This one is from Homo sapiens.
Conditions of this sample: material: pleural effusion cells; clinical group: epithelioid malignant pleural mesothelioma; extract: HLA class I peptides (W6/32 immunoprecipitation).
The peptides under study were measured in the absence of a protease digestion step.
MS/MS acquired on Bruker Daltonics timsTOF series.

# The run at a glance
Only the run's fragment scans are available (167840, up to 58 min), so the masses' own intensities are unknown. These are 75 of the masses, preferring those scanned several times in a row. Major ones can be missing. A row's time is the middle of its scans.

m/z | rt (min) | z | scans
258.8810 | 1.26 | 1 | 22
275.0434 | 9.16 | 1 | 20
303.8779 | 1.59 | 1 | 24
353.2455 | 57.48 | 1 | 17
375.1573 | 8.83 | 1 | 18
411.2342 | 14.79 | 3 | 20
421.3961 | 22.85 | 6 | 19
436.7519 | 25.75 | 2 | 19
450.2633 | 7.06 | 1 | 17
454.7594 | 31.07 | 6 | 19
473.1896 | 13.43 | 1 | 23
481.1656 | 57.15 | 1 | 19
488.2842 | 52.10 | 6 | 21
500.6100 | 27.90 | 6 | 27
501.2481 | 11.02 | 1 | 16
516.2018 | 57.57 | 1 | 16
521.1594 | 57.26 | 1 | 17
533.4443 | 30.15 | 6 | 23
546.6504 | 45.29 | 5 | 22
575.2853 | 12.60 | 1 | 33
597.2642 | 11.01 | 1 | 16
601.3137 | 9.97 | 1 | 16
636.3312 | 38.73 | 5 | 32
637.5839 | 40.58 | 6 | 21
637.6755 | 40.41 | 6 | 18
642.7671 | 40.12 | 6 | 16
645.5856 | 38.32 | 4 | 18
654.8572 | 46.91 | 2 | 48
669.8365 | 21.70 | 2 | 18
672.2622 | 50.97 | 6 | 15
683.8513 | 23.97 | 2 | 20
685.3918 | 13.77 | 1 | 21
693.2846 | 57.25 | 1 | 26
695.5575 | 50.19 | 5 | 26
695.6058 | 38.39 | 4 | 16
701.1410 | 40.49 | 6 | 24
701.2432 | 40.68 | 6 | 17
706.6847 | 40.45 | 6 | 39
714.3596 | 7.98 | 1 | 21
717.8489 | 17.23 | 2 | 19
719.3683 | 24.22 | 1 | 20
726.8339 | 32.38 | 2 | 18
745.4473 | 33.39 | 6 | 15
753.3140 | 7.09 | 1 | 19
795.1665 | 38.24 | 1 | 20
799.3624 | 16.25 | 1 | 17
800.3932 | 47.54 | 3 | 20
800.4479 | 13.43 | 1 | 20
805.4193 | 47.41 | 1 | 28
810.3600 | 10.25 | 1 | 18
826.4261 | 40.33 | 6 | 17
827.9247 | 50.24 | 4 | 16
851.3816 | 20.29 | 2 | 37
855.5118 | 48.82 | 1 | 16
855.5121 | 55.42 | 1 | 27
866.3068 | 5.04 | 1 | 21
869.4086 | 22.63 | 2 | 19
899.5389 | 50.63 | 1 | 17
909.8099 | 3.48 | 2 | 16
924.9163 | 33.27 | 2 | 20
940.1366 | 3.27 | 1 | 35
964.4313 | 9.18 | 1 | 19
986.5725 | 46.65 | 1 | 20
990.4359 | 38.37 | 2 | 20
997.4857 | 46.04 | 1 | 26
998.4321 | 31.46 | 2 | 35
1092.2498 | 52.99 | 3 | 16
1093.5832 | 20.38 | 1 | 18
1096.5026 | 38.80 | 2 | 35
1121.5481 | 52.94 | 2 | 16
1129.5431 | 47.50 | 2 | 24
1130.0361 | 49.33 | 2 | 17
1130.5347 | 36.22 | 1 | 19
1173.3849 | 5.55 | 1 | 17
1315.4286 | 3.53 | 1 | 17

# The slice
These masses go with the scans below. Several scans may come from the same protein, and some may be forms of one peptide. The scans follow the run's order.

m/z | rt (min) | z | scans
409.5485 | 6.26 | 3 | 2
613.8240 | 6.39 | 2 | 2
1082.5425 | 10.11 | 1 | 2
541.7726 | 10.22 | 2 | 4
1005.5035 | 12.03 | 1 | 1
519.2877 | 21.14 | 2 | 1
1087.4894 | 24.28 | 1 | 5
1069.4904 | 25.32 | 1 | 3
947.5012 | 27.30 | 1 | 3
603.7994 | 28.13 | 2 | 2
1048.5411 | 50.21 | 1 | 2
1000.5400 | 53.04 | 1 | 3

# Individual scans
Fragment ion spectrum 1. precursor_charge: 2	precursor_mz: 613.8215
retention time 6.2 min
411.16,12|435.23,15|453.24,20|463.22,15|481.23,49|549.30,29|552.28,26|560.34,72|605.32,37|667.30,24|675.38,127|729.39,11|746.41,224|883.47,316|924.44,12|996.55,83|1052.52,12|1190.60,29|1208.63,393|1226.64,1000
Marked peaks: 560.34 y5; 675.38 y6; 746.41 y7; 883.47 y8; 996.55 y9; 549.30 y10(2+); 481.23 b4; 552.28 b5; 667.30 b6; 924.44 b9; 1052.52 b10; 729.39 y7-NH3; 463.22 b4-H2O; 453.24 a4; 605.32 p-NH3(2+); 1226.64 p; 411.16 internal HADS
Best match: ETIHADSVAKR
Probability correct: 0.99

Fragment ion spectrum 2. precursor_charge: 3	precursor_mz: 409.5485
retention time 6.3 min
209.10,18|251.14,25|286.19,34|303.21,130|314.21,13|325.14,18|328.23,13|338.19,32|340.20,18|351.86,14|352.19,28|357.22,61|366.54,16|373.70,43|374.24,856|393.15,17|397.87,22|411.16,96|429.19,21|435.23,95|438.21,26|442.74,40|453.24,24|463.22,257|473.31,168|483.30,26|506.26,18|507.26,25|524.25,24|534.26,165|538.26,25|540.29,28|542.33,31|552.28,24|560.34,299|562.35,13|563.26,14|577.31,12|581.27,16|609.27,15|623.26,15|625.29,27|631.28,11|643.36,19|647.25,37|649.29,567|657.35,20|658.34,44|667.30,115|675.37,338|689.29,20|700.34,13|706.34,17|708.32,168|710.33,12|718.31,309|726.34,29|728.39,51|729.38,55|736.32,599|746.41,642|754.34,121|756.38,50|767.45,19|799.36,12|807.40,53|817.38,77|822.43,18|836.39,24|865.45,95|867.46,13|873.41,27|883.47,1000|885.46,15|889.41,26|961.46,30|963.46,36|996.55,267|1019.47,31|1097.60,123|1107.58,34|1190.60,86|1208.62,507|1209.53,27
Same neutral mass as scan 1, in a different charge state and at about the same time. Recurring here: scan 1's b5, b6, y5, y6, y7, y8 and y9.
Marked peaks: 303.21 y2; 374.24 y3; 473.31 y4; 560.34 y5; 675.37 y6; 338.19 y6(2+); 746.41 y7; 373.70 y7(2+); 883.47 y8; 996.55 y9; 1097.60 y10; 366.54 y10(3+); 552.28 b5; 667.30 b6; 754.34 b7; 286.19 y2-NH3; 357.22 y3-NH3; 542.33 y5-H2O; 657.35 y6-H2O; 658.34 y6-NH3; 728.39 y7-H2O; 729.38 y7-NH3; 865.45 y8-H2O; 540.29 y10-H2O(2+); 463.22 b4-H2O; 534.26 b5-H2O; 649.29 b6-H2O; 325.14 b6-H2O(2+); 736.32 b7-H2O; 726.34 a7; 209.10 internal HA; 352.19 internal TIH; 411.16 internal HADS
Best match: ETIHADSVAKR
Probability correct: 0.99

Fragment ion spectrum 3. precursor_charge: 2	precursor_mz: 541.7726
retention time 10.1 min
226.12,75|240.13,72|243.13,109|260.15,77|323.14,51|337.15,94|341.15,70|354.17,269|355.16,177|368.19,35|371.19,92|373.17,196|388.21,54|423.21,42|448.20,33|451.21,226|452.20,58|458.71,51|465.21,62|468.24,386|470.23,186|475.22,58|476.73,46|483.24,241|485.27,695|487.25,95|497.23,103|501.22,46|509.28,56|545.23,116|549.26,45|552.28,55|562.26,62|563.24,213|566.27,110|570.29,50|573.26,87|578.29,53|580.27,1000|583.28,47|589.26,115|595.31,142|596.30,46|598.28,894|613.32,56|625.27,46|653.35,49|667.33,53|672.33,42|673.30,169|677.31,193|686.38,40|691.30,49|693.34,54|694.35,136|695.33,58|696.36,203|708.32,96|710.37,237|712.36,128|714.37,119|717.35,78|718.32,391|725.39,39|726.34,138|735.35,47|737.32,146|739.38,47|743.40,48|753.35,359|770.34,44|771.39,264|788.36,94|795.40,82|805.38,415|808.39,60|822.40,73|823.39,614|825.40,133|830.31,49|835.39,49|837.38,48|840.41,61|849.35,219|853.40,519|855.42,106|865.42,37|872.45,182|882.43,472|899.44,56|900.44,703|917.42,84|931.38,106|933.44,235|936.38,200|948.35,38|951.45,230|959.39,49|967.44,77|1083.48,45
Marked peaks: 260.15 y2; 388.21 y3; 485.27 y4; 613.32 y5; 710.37 y6; 825.40 y7; 373.17 b3; 470.23 b4; 598.28 b5; 695.33 b6; 823.39 b7; 951.45 b8; 243.13 y2-NH3; 371.19 y3-NH3; 468.24 y4-NH3; 596.30 y5-NH3; 693.34 y6-NH3; 808.39 y7-NH3; 240.13 b2-H2O; 355.16 b3-H2O; 452.20 b4-H2O; 580.27 b5-H2O; 677.31 b6-H2O; 805.38 b7-H2O; 933.44 b8-H2O; 570.29 a5; 667.33 a6; 795.40 a7; 226.12 internal PQ; 354.17 internal QPQ
Best match: EKDPQPQQL
Probability correct: 0.99
Probable second peptide in the scan: EVVRETGEY, charge 2, m/z 541.26; its peaks: 714.37 b6; 771.39 b7; 853.40 y7; 900.44 b8

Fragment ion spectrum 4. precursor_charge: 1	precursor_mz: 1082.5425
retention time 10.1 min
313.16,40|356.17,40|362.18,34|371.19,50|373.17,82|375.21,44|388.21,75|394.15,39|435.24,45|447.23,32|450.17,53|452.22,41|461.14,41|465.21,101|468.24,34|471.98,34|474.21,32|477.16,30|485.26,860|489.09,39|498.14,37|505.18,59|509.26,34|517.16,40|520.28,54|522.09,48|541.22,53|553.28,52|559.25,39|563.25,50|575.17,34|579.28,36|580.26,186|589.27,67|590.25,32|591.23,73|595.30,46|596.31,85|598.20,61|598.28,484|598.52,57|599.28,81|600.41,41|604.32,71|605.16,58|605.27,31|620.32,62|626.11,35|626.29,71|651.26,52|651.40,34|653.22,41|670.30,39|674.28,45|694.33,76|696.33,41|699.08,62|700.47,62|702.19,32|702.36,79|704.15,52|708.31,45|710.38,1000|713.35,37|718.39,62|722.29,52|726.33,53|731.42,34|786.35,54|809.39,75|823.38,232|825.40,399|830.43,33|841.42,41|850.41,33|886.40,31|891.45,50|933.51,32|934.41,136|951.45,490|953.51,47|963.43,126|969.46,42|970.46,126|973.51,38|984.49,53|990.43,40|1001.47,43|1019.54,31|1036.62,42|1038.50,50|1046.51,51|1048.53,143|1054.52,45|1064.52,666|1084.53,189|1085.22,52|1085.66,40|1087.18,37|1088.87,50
Same neutral mass as scan 3, at another charge and at about the same time. Recurring here: that scan's b3, b5, b7, b8, y3, y4, y6 and y7.
Marked peaks: 388.21 y3; 485.26 y4; 710.38 y6; 825.40 y7; 953.51 y8; 373.17 b3; 598.28 b5; 823.38 b7; 951.45 b8; 468.24 y4-NH3; 596.31 y5-NH3; 452.22 b4-H2O; 580.26 b5-H2O; 934.41 b8-NH3; 1064.52 p-H2O; 579.28 internal PQPQQ; 599.28 b5 13C
Best match: EKDPQPQQL
Probability correct: 0.99

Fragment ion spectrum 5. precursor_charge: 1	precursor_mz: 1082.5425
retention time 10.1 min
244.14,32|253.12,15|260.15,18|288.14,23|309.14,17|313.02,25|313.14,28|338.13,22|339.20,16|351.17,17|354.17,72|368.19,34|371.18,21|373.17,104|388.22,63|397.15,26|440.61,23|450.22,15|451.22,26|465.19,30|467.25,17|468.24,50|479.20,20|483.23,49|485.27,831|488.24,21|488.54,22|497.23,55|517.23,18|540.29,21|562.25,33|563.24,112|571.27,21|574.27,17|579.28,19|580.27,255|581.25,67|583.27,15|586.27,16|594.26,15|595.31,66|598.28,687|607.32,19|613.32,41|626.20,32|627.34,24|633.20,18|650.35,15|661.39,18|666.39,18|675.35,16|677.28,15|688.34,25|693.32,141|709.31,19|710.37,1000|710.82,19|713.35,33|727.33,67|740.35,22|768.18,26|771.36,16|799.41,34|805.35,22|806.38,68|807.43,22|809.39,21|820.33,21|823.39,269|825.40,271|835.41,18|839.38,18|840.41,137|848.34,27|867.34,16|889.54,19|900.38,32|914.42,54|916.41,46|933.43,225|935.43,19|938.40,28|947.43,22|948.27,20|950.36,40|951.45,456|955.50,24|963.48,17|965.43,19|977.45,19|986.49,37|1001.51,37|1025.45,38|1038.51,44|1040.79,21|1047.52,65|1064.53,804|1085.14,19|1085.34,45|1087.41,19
Same precursor as scan 4 and at about the same time. The peaks in common include scan 4's b3, b5, b7, b8, y3, y4, y6 and y7.
Marked peaks: 260.15 y2; 388.22 y3; 485.27 y4; 613.32 y5; 710.37 y6; 825.40 y7; 373.17 b3; 598.28 b5; 823.39 b7; 951.45 b8; 468.24 y4-NH3; 580.27 b5-H2O; 581.25 b5-NH3; 933.43 b8-H2O; 1064.53 p-H2O; 354.17 internal QPQ; 451.22 internal PQPQ; 579.28 internal PQPQQ
Best match: EKDPQPQQL
Probability correct: 0.99

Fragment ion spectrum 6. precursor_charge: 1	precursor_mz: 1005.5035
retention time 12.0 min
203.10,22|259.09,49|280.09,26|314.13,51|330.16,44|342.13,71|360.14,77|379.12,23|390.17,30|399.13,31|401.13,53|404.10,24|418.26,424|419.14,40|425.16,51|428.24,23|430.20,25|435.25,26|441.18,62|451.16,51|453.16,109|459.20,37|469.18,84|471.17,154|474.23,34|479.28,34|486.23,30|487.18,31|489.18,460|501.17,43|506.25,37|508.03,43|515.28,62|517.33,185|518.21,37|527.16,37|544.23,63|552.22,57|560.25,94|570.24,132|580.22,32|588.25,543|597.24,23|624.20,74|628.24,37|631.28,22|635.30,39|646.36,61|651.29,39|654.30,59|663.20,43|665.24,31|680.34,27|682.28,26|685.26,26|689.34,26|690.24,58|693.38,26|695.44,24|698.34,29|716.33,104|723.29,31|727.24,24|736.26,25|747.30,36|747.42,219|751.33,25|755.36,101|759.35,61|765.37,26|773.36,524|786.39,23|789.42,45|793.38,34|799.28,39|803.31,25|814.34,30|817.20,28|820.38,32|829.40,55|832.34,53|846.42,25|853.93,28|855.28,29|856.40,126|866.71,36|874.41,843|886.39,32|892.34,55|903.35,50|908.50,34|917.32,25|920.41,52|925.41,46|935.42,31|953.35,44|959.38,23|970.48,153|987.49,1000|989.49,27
Marked peaks: 418.26 y4; 517.33 y5; 646.36 y6; 747.42 y7; 259.09 b2; 360.14 b3; 489.18 b4; 588.25 b5; 716.33 b6; 773.36 b7; 874.41 b8; 471.17 b4-H2O; 570.24 b5-H2O; 698.34 b6-H2O; 755.36 b7-H2O; 856.40 b8-H2O; 560.25 a5; 846.42 a8; 987.49 p-H2O; 330.16 internal TEV; 459.20 internal ETEV
Best match: EETEVKGTL
Probability correct: 0.99

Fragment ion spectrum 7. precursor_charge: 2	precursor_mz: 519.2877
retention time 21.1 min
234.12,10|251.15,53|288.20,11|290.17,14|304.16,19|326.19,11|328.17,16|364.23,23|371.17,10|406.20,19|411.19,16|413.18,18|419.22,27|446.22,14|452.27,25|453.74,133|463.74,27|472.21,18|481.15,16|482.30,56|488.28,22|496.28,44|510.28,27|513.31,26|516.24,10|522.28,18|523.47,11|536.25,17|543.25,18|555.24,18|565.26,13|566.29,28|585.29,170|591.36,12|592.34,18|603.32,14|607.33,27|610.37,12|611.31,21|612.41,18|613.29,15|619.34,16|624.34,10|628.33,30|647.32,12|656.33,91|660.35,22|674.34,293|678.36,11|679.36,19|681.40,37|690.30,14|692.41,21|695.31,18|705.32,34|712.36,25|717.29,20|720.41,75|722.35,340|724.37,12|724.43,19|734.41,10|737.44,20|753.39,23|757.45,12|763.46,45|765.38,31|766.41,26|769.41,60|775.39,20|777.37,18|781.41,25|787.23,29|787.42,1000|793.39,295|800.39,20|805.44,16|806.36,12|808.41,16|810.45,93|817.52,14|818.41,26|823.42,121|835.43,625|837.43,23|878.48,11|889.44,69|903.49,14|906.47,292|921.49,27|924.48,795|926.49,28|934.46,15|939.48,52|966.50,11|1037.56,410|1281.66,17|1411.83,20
Marked peaks: 674.34 y6; 787.42 y7; 924.48 y8; 251.15 b2; 364.23 b3; 720.41 b6; 835.43 b7; 906.47 b8; 453.74 b8(2+); 656.33 y6-H2O; 769.41 y7-H2O; 818.41 b7-NH3; 889.44 b8-NH3; 692.41 a6; 878.48 a8; 510.28 p-H2O(2+); 1037.56 p; 472.21 internal RAED
Best match: IHLRAEDAL
Probability correct: 0.99

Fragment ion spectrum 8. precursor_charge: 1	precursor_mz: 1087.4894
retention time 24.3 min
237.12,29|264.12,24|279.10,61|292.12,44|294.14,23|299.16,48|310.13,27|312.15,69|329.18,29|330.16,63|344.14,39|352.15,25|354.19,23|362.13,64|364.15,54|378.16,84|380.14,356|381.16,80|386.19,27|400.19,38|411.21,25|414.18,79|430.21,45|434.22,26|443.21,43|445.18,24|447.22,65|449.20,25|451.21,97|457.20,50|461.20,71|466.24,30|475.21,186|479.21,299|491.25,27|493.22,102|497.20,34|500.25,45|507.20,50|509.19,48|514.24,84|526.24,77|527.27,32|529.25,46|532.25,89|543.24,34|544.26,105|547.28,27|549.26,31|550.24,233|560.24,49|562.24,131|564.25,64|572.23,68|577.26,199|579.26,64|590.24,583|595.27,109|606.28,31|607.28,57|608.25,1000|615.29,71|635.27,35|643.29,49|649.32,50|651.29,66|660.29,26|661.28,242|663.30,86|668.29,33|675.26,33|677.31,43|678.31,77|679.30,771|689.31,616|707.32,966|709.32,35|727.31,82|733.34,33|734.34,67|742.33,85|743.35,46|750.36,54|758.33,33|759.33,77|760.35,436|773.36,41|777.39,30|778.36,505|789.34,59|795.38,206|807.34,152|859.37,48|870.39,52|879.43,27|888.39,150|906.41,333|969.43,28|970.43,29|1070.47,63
Marked peaks: 310.13 y2; 595.27 y5; 758.33 y6; 859.37 y7; 330.16 b3; 493.22 b4; 608.25 b5; 707.32 b6; 778.36 b7; 906.41 b8; 577.26 y5-H2O; 475.21 b4-H2O; 590.24 b5-H2O; 689.31 b6-H2O; 760.35 b7-H2O; 888.39 b8-H2O; 750.36 a7; 1070.47 p-NH3; 279.10 internal YD; 362.13 internal TYD-H2O; 378.16 internal YDV; 380.14 internal TYD; 449.20 internal YDVA; 479.21 internal VTYD
Best match: EVTYDVAQY
Probability correct: 0.99

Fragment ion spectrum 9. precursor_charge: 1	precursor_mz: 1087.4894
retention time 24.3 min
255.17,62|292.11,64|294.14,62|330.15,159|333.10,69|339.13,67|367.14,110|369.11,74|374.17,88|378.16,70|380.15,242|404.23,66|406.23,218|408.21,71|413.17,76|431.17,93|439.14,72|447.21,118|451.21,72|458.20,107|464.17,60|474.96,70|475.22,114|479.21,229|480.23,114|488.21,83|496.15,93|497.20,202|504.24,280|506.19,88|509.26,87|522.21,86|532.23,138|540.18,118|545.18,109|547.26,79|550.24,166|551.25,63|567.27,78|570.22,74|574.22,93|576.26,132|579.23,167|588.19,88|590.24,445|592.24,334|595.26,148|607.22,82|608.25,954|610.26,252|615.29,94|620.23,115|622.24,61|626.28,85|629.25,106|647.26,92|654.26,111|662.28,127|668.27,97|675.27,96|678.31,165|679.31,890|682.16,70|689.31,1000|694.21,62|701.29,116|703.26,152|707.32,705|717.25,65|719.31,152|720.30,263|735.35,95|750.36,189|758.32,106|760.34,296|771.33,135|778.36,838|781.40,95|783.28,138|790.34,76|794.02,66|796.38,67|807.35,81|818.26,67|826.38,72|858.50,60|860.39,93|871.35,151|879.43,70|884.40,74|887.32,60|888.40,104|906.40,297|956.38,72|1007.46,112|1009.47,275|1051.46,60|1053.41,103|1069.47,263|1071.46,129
Same precursor as scan 8 and at about the same time. Recurring here: scan 8's b5, b6, b7, b8, y5 and y6.
Marked peaks: 480.23 y4; 595.26 y5; 758.32 y6; 330.15 b3; 608.25 b5; 707.32 b6; 778.36 b7; 906.40 b8; 475.22 b4-H2O; 590.24 b5-H2O; 689.31 b6-H2O; 760.34 b7-H2O; 888.40 b8-H2O; 1069.47 p-H2O; 378.16 internal YDV; 479.21 internal VTYD
Best match: EVTYDVAQY
Probability correct: 0.99

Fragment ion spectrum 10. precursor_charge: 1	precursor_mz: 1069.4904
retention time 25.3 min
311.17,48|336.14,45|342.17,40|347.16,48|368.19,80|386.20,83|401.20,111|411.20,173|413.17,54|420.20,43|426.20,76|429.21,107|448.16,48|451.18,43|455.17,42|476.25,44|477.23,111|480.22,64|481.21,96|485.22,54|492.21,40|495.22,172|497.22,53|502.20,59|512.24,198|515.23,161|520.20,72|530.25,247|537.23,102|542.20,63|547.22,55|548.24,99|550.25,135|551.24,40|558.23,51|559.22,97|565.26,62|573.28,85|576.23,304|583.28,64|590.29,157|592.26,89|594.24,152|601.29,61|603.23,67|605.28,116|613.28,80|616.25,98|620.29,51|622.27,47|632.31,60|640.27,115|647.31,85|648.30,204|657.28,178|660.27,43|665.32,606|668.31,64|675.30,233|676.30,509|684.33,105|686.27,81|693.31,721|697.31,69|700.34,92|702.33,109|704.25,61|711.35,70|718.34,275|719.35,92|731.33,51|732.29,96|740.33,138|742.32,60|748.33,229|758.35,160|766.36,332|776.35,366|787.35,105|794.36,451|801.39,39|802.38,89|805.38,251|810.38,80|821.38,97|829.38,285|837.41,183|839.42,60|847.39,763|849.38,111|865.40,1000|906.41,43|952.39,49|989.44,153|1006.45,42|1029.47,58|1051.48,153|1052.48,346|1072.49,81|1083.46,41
Marked peaks: 476.25 y4; 590.29 y6; 718.34 y7; 805.38 y8; 906.41 y9; 537.23 b5; 594.24 b6; 693.31 b7; 794.36 b8; 865.40 b9; 700.34 y7-H2O; 520.20 b5-NH3; 576.23 b6-H2O; 675.30 b7-H2O; 676.30 b7-NH3; 776.35 b8-H2O; 847.39 b9-H2O; 665.32 a7; 766.36 a8; 837.41 a9; 1051.48 p-H2O; 1052.48 p-NH3; 342.17 internal QGGV
Best match: YTSQGGVTAW
Probability correct: 0.99

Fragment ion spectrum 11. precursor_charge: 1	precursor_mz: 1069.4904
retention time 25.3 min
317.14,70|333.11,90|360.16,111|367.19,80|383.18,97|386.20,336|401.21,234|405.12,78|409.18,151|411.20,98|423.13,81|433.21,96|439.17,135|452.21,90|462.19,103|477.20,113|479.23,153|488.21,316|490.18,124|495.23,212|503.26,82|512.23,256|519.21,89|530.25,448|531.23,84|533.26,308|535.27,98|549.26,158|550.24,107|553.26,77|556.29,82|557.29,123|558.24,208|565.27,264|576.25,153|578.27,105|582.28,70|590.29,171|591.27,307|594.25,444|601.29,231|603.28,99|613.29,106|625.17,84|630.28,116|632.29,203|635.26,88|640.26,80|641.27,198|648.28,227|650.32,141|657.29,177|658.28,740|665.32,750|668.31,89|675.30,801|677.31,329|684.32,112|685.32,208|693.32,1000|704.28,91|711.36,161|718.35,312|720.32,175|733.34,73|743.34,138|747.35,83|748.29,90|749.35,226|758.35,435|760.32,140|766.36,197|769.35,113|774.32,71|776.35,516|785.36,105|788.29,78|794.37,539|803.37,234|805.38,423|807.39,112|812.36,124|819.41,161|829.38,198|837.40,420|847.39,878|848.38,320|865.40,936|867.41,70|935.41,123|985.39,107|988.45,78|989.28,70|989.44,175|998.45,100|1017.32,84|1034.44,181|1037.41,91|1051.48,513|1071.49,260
The same precursor as scan 10 and at about the same time. The peaks in common include scan 10's b6, b7, b8, b9, y6, y7 and y8.
Marked peaks: 590.29 y6; 718.35 y7; 805.38 y8; 594.25 b6; 693.32 b7; 794.37 b8; 865.40 b9; 519.21 b5-H2O; 675.30 b7-H2O; 776.35 b8-H2O; 847.39 b9-H2O; 848.38 b9-NH3; 665.32 a7; 766.36 a8; 837.40 a9; 1051.48 p-H2O; 317.14 internal TSQ
Best match: YTSQGGVTAW
Probability correct: 0.99

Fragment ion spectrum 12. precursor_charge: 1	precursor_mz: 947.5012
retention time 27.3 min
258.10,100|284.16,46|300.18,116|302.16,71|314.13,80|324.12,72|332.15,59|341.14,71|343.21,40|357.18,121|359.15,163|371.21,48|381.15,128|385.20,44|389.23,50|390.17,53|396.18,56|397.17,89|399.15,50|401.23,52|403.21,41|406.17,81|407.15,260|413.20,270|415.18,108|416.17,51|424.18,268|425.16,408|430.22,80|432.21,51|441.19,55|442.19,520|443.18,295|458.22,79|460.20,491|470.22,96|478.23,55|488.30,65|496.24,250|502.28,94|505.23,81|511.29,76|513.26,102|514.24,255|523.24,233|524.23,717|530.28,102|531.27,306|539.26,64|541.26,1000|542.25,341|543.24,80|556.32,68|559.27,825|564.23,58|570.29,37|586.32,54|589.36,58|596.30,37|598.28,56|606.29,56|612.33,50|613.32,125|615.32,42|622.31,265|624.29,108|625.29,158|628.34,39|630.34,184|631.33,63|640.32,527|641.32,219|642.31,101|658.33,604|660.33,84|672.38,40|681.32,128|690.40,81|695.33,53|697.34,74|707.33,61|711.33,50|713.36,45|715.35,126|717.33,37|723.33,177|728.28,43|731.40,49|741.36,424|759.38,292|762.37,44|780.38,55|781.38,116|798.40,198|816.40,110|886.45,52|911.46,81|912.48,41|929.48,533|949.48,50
Marked peaks: 389.23 y4; 488.30 y5; 589.36 y6; 690.40 y7; 258.10 b2; 359.15 b3; 460.20 b4; 559.27 b5; 658.33 b6; 759.38 b7; 816.40 b8; 672.38 y7-H2O; 442.19 b4-H2O; 443.18 b4-NH3; 541.26 b5-H2O; 542.25 b5-NH3; 640.32 b6-H2O; 641.32 b6-NH3; 741.36 b7-H2O; 798.40 b8-H2O; 531.27 a5; 630.34 a6; 731.40 a7; 929.48 p-H2O; 401.23 internal TTVV; 543.24 b5-NH3 13C; 642.31 b6-NH3 13C
Best match: QETTVVTGL
Probability correct: 0.99

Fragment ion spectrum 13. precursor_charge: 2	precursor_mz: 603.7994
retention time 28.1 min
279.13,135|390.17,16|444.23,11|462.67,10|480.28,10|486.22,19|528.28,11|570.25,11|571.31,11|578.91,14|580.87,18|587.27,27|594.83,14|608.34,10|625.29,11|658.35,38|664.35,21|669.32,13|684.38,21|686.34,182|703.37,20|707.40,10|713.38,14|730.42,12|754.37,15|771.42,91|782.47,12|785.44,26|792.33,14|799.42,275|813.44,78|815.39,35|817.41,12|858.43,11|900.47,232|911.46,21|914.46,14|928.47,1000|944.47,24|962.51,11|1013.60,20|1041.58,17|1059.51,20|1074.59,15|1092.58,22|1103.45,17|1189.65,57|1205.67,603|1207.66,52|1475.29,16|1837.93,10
Marked peaks: 279.13 y2; 486.22 b4; 587.27 b5; 686.34 b6; 799.42 b7; 928.47 b8; 390.17 y3-H2O; 703.37 y6-H2O; 570.25 b5-NH3; 669.32 b6-NH3; 911.46 b8-NH3; 658.35 a6; 771.42 a7; 900.47 a8
Best match: DVRDTVLEPY
Probability correct: 0.99

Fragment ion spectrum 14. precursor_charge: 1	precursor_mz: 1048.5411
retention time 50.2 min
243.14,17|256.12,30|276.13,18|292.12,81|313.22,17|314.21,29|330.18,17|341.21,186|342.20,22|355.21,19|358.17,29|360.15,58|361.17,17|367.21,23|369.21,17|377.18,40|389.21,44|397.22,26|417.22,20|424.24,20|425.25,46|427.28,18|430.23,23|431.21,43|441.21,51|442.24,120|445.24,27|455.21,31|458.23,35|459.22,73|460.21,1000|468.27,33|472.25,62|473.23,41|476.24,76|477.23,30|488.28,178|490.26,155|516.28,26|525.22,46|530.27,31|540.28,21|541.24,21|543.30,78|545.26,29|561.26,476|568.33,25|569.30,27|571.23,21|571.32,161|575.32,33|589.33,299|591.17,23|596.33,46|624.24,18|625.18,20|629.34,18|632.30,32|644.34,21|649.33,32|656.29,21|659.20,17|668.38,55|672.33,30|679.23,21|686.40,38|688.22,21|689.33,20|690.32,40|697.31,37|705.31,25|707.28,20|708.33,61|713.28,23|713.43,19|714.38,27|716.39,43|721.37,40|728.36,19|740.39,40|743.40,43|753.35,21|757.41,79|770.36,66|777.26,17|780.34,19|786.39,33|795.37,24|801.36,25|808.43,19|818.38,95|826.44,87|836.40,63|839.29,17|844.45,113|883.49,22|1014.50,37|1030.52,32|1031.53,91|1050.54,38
Marked peaks: 292.12 y2; 460.21 y4; 561.26 y5; 708.33 y6; 836.40 y7; 341.21 b3; 488.28 b4; 589.33 b5; 686.40 b6; 757.41 b7; 844.45 b8; 690.32 y6-H2O; 818.38 y7-H2O; 571.32 b5-H2O; 668.38 b6-H2O; 740.39 b7-NH3; 826.44 b8-H2O; 313.22 a3; 1030.52 p-H2O; 256.12 internal PAS; 276.13 internal QF; 377.18 internal QFT; 389.21 internal LQF; 490.26 internal LQFT
Best match: VLQFTPASW
Probability correct: 0.99

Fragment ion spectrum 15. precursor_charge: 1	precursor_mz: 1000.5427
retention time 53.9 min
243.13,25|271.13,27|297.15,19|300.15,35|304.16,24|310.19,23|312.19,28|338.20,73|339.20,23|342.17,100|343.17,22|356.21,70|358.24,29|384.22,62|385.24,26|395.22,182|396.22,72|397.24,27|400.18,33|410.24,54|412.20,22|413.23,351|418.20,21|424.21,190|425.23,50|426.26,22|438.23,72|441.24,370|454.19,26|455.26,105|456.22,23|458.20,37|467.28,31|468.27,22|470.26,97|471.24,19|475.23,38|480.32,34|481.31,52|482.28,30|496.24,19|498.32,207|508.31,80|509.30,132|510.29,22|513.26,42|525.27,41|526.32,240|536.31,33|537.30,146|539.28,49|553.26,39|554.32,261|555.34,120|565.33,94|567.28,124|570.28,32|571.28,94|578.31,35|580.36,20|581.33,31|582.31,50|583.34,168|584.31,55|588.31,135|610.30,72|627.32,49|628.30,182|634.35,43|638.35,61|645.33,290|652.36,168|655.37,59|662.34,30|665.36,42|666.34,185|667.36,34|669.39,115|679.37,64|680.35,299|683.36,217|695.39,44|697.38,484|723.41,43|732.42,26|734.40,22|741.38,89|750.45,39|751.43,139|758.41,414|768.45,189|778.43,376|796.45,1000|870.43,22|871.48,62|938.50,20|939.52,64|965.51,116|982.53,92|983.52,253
Marked peaks: 304.16 y2; 418.20 y3; 475.23 y4; 588.31 y5; 645.33 y6; 758.41 y7; 243.13 b2; 356.21 b3; 413.23 b4; 526.32 b5; 583.34 b6; 697.38 b7; 796.45 b8; 458.20 y4-NH3; 571.28 y5-NH3; 628.30 y6-NH3; 741.38 y7-NH3; 395.22 b4-H2O; 508.31 b5-H2O; 565.33 b6-H2O; 679.37 b7-H2O; 680.35 b7-NH3; 778.43 b8-H2O; 385.24 a4; 498.32 a5; 555.34 a6; 669.39 a7; 768.45 a8; 982.53 p-H2O; 983.52 p-NH3; 271.13 internal GNV; 342.17 internal GLGN; 384.22 internal LGNV; 343.17 internal GLGN 13C
Best match: EIIGLGNVW
Probability correct: 0.99

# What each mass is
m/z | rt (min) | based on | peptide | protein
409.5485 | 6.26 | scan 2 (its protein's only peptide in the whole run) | ETIHADSVAKR | MSRB1 (rests on one peptide)
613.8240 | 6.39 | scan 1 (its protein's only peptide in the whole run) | ETIHADSVAKR | MSRB1 (rests on one peptide)
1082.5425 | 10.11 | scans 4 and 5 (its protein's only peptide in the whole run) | EKDPQPQQL | PRAM1 (rests on one peptide)
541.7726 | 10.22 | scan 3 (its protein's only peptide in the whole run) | EKDPQPQQL | PRAM1 (rests on one peptide)
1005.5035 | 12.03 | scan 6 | EETEVKGTL | PBXIP1
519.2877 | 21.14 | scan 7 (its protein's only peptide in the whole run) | IHLRAEDAL | GABARAP (rests on one peptide)
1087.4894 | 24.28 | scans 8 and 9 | EVTYDVAQY | RASSF2
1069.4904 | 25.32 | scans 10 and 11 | YTSQGGVTAW | SLC6A13
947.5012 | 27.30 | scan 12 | QETTVVTGL | PBXIP1
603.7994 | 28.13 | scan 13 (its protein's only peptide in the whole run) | DVRDTVLEPY | ZC3H18 (rests on one peptide)
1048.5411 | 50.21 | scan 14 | VLQFTPASW | PTDSS1
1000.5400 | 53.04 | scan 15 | EIIGLGNVW | SLC6A13 (or a close relative)

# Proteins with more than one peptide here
- Scans 6 and 12: 2 peptides of Pre-B-cell leukemia transcription factor-interacting protein 1 (PBXIP1, Q96AQ6). These scans cover residues 76-84 and 106-114 of its 731 residues.
- Scans 10, 11 and 15: 2 peptides of Sodium- and chloride-dependent GABA transporter 2 (SLC6A13, Q9NSD5). These scans cover residues 48-56 and 95-104 of its 602 residues. 1 of the peptides could also come from a close relative.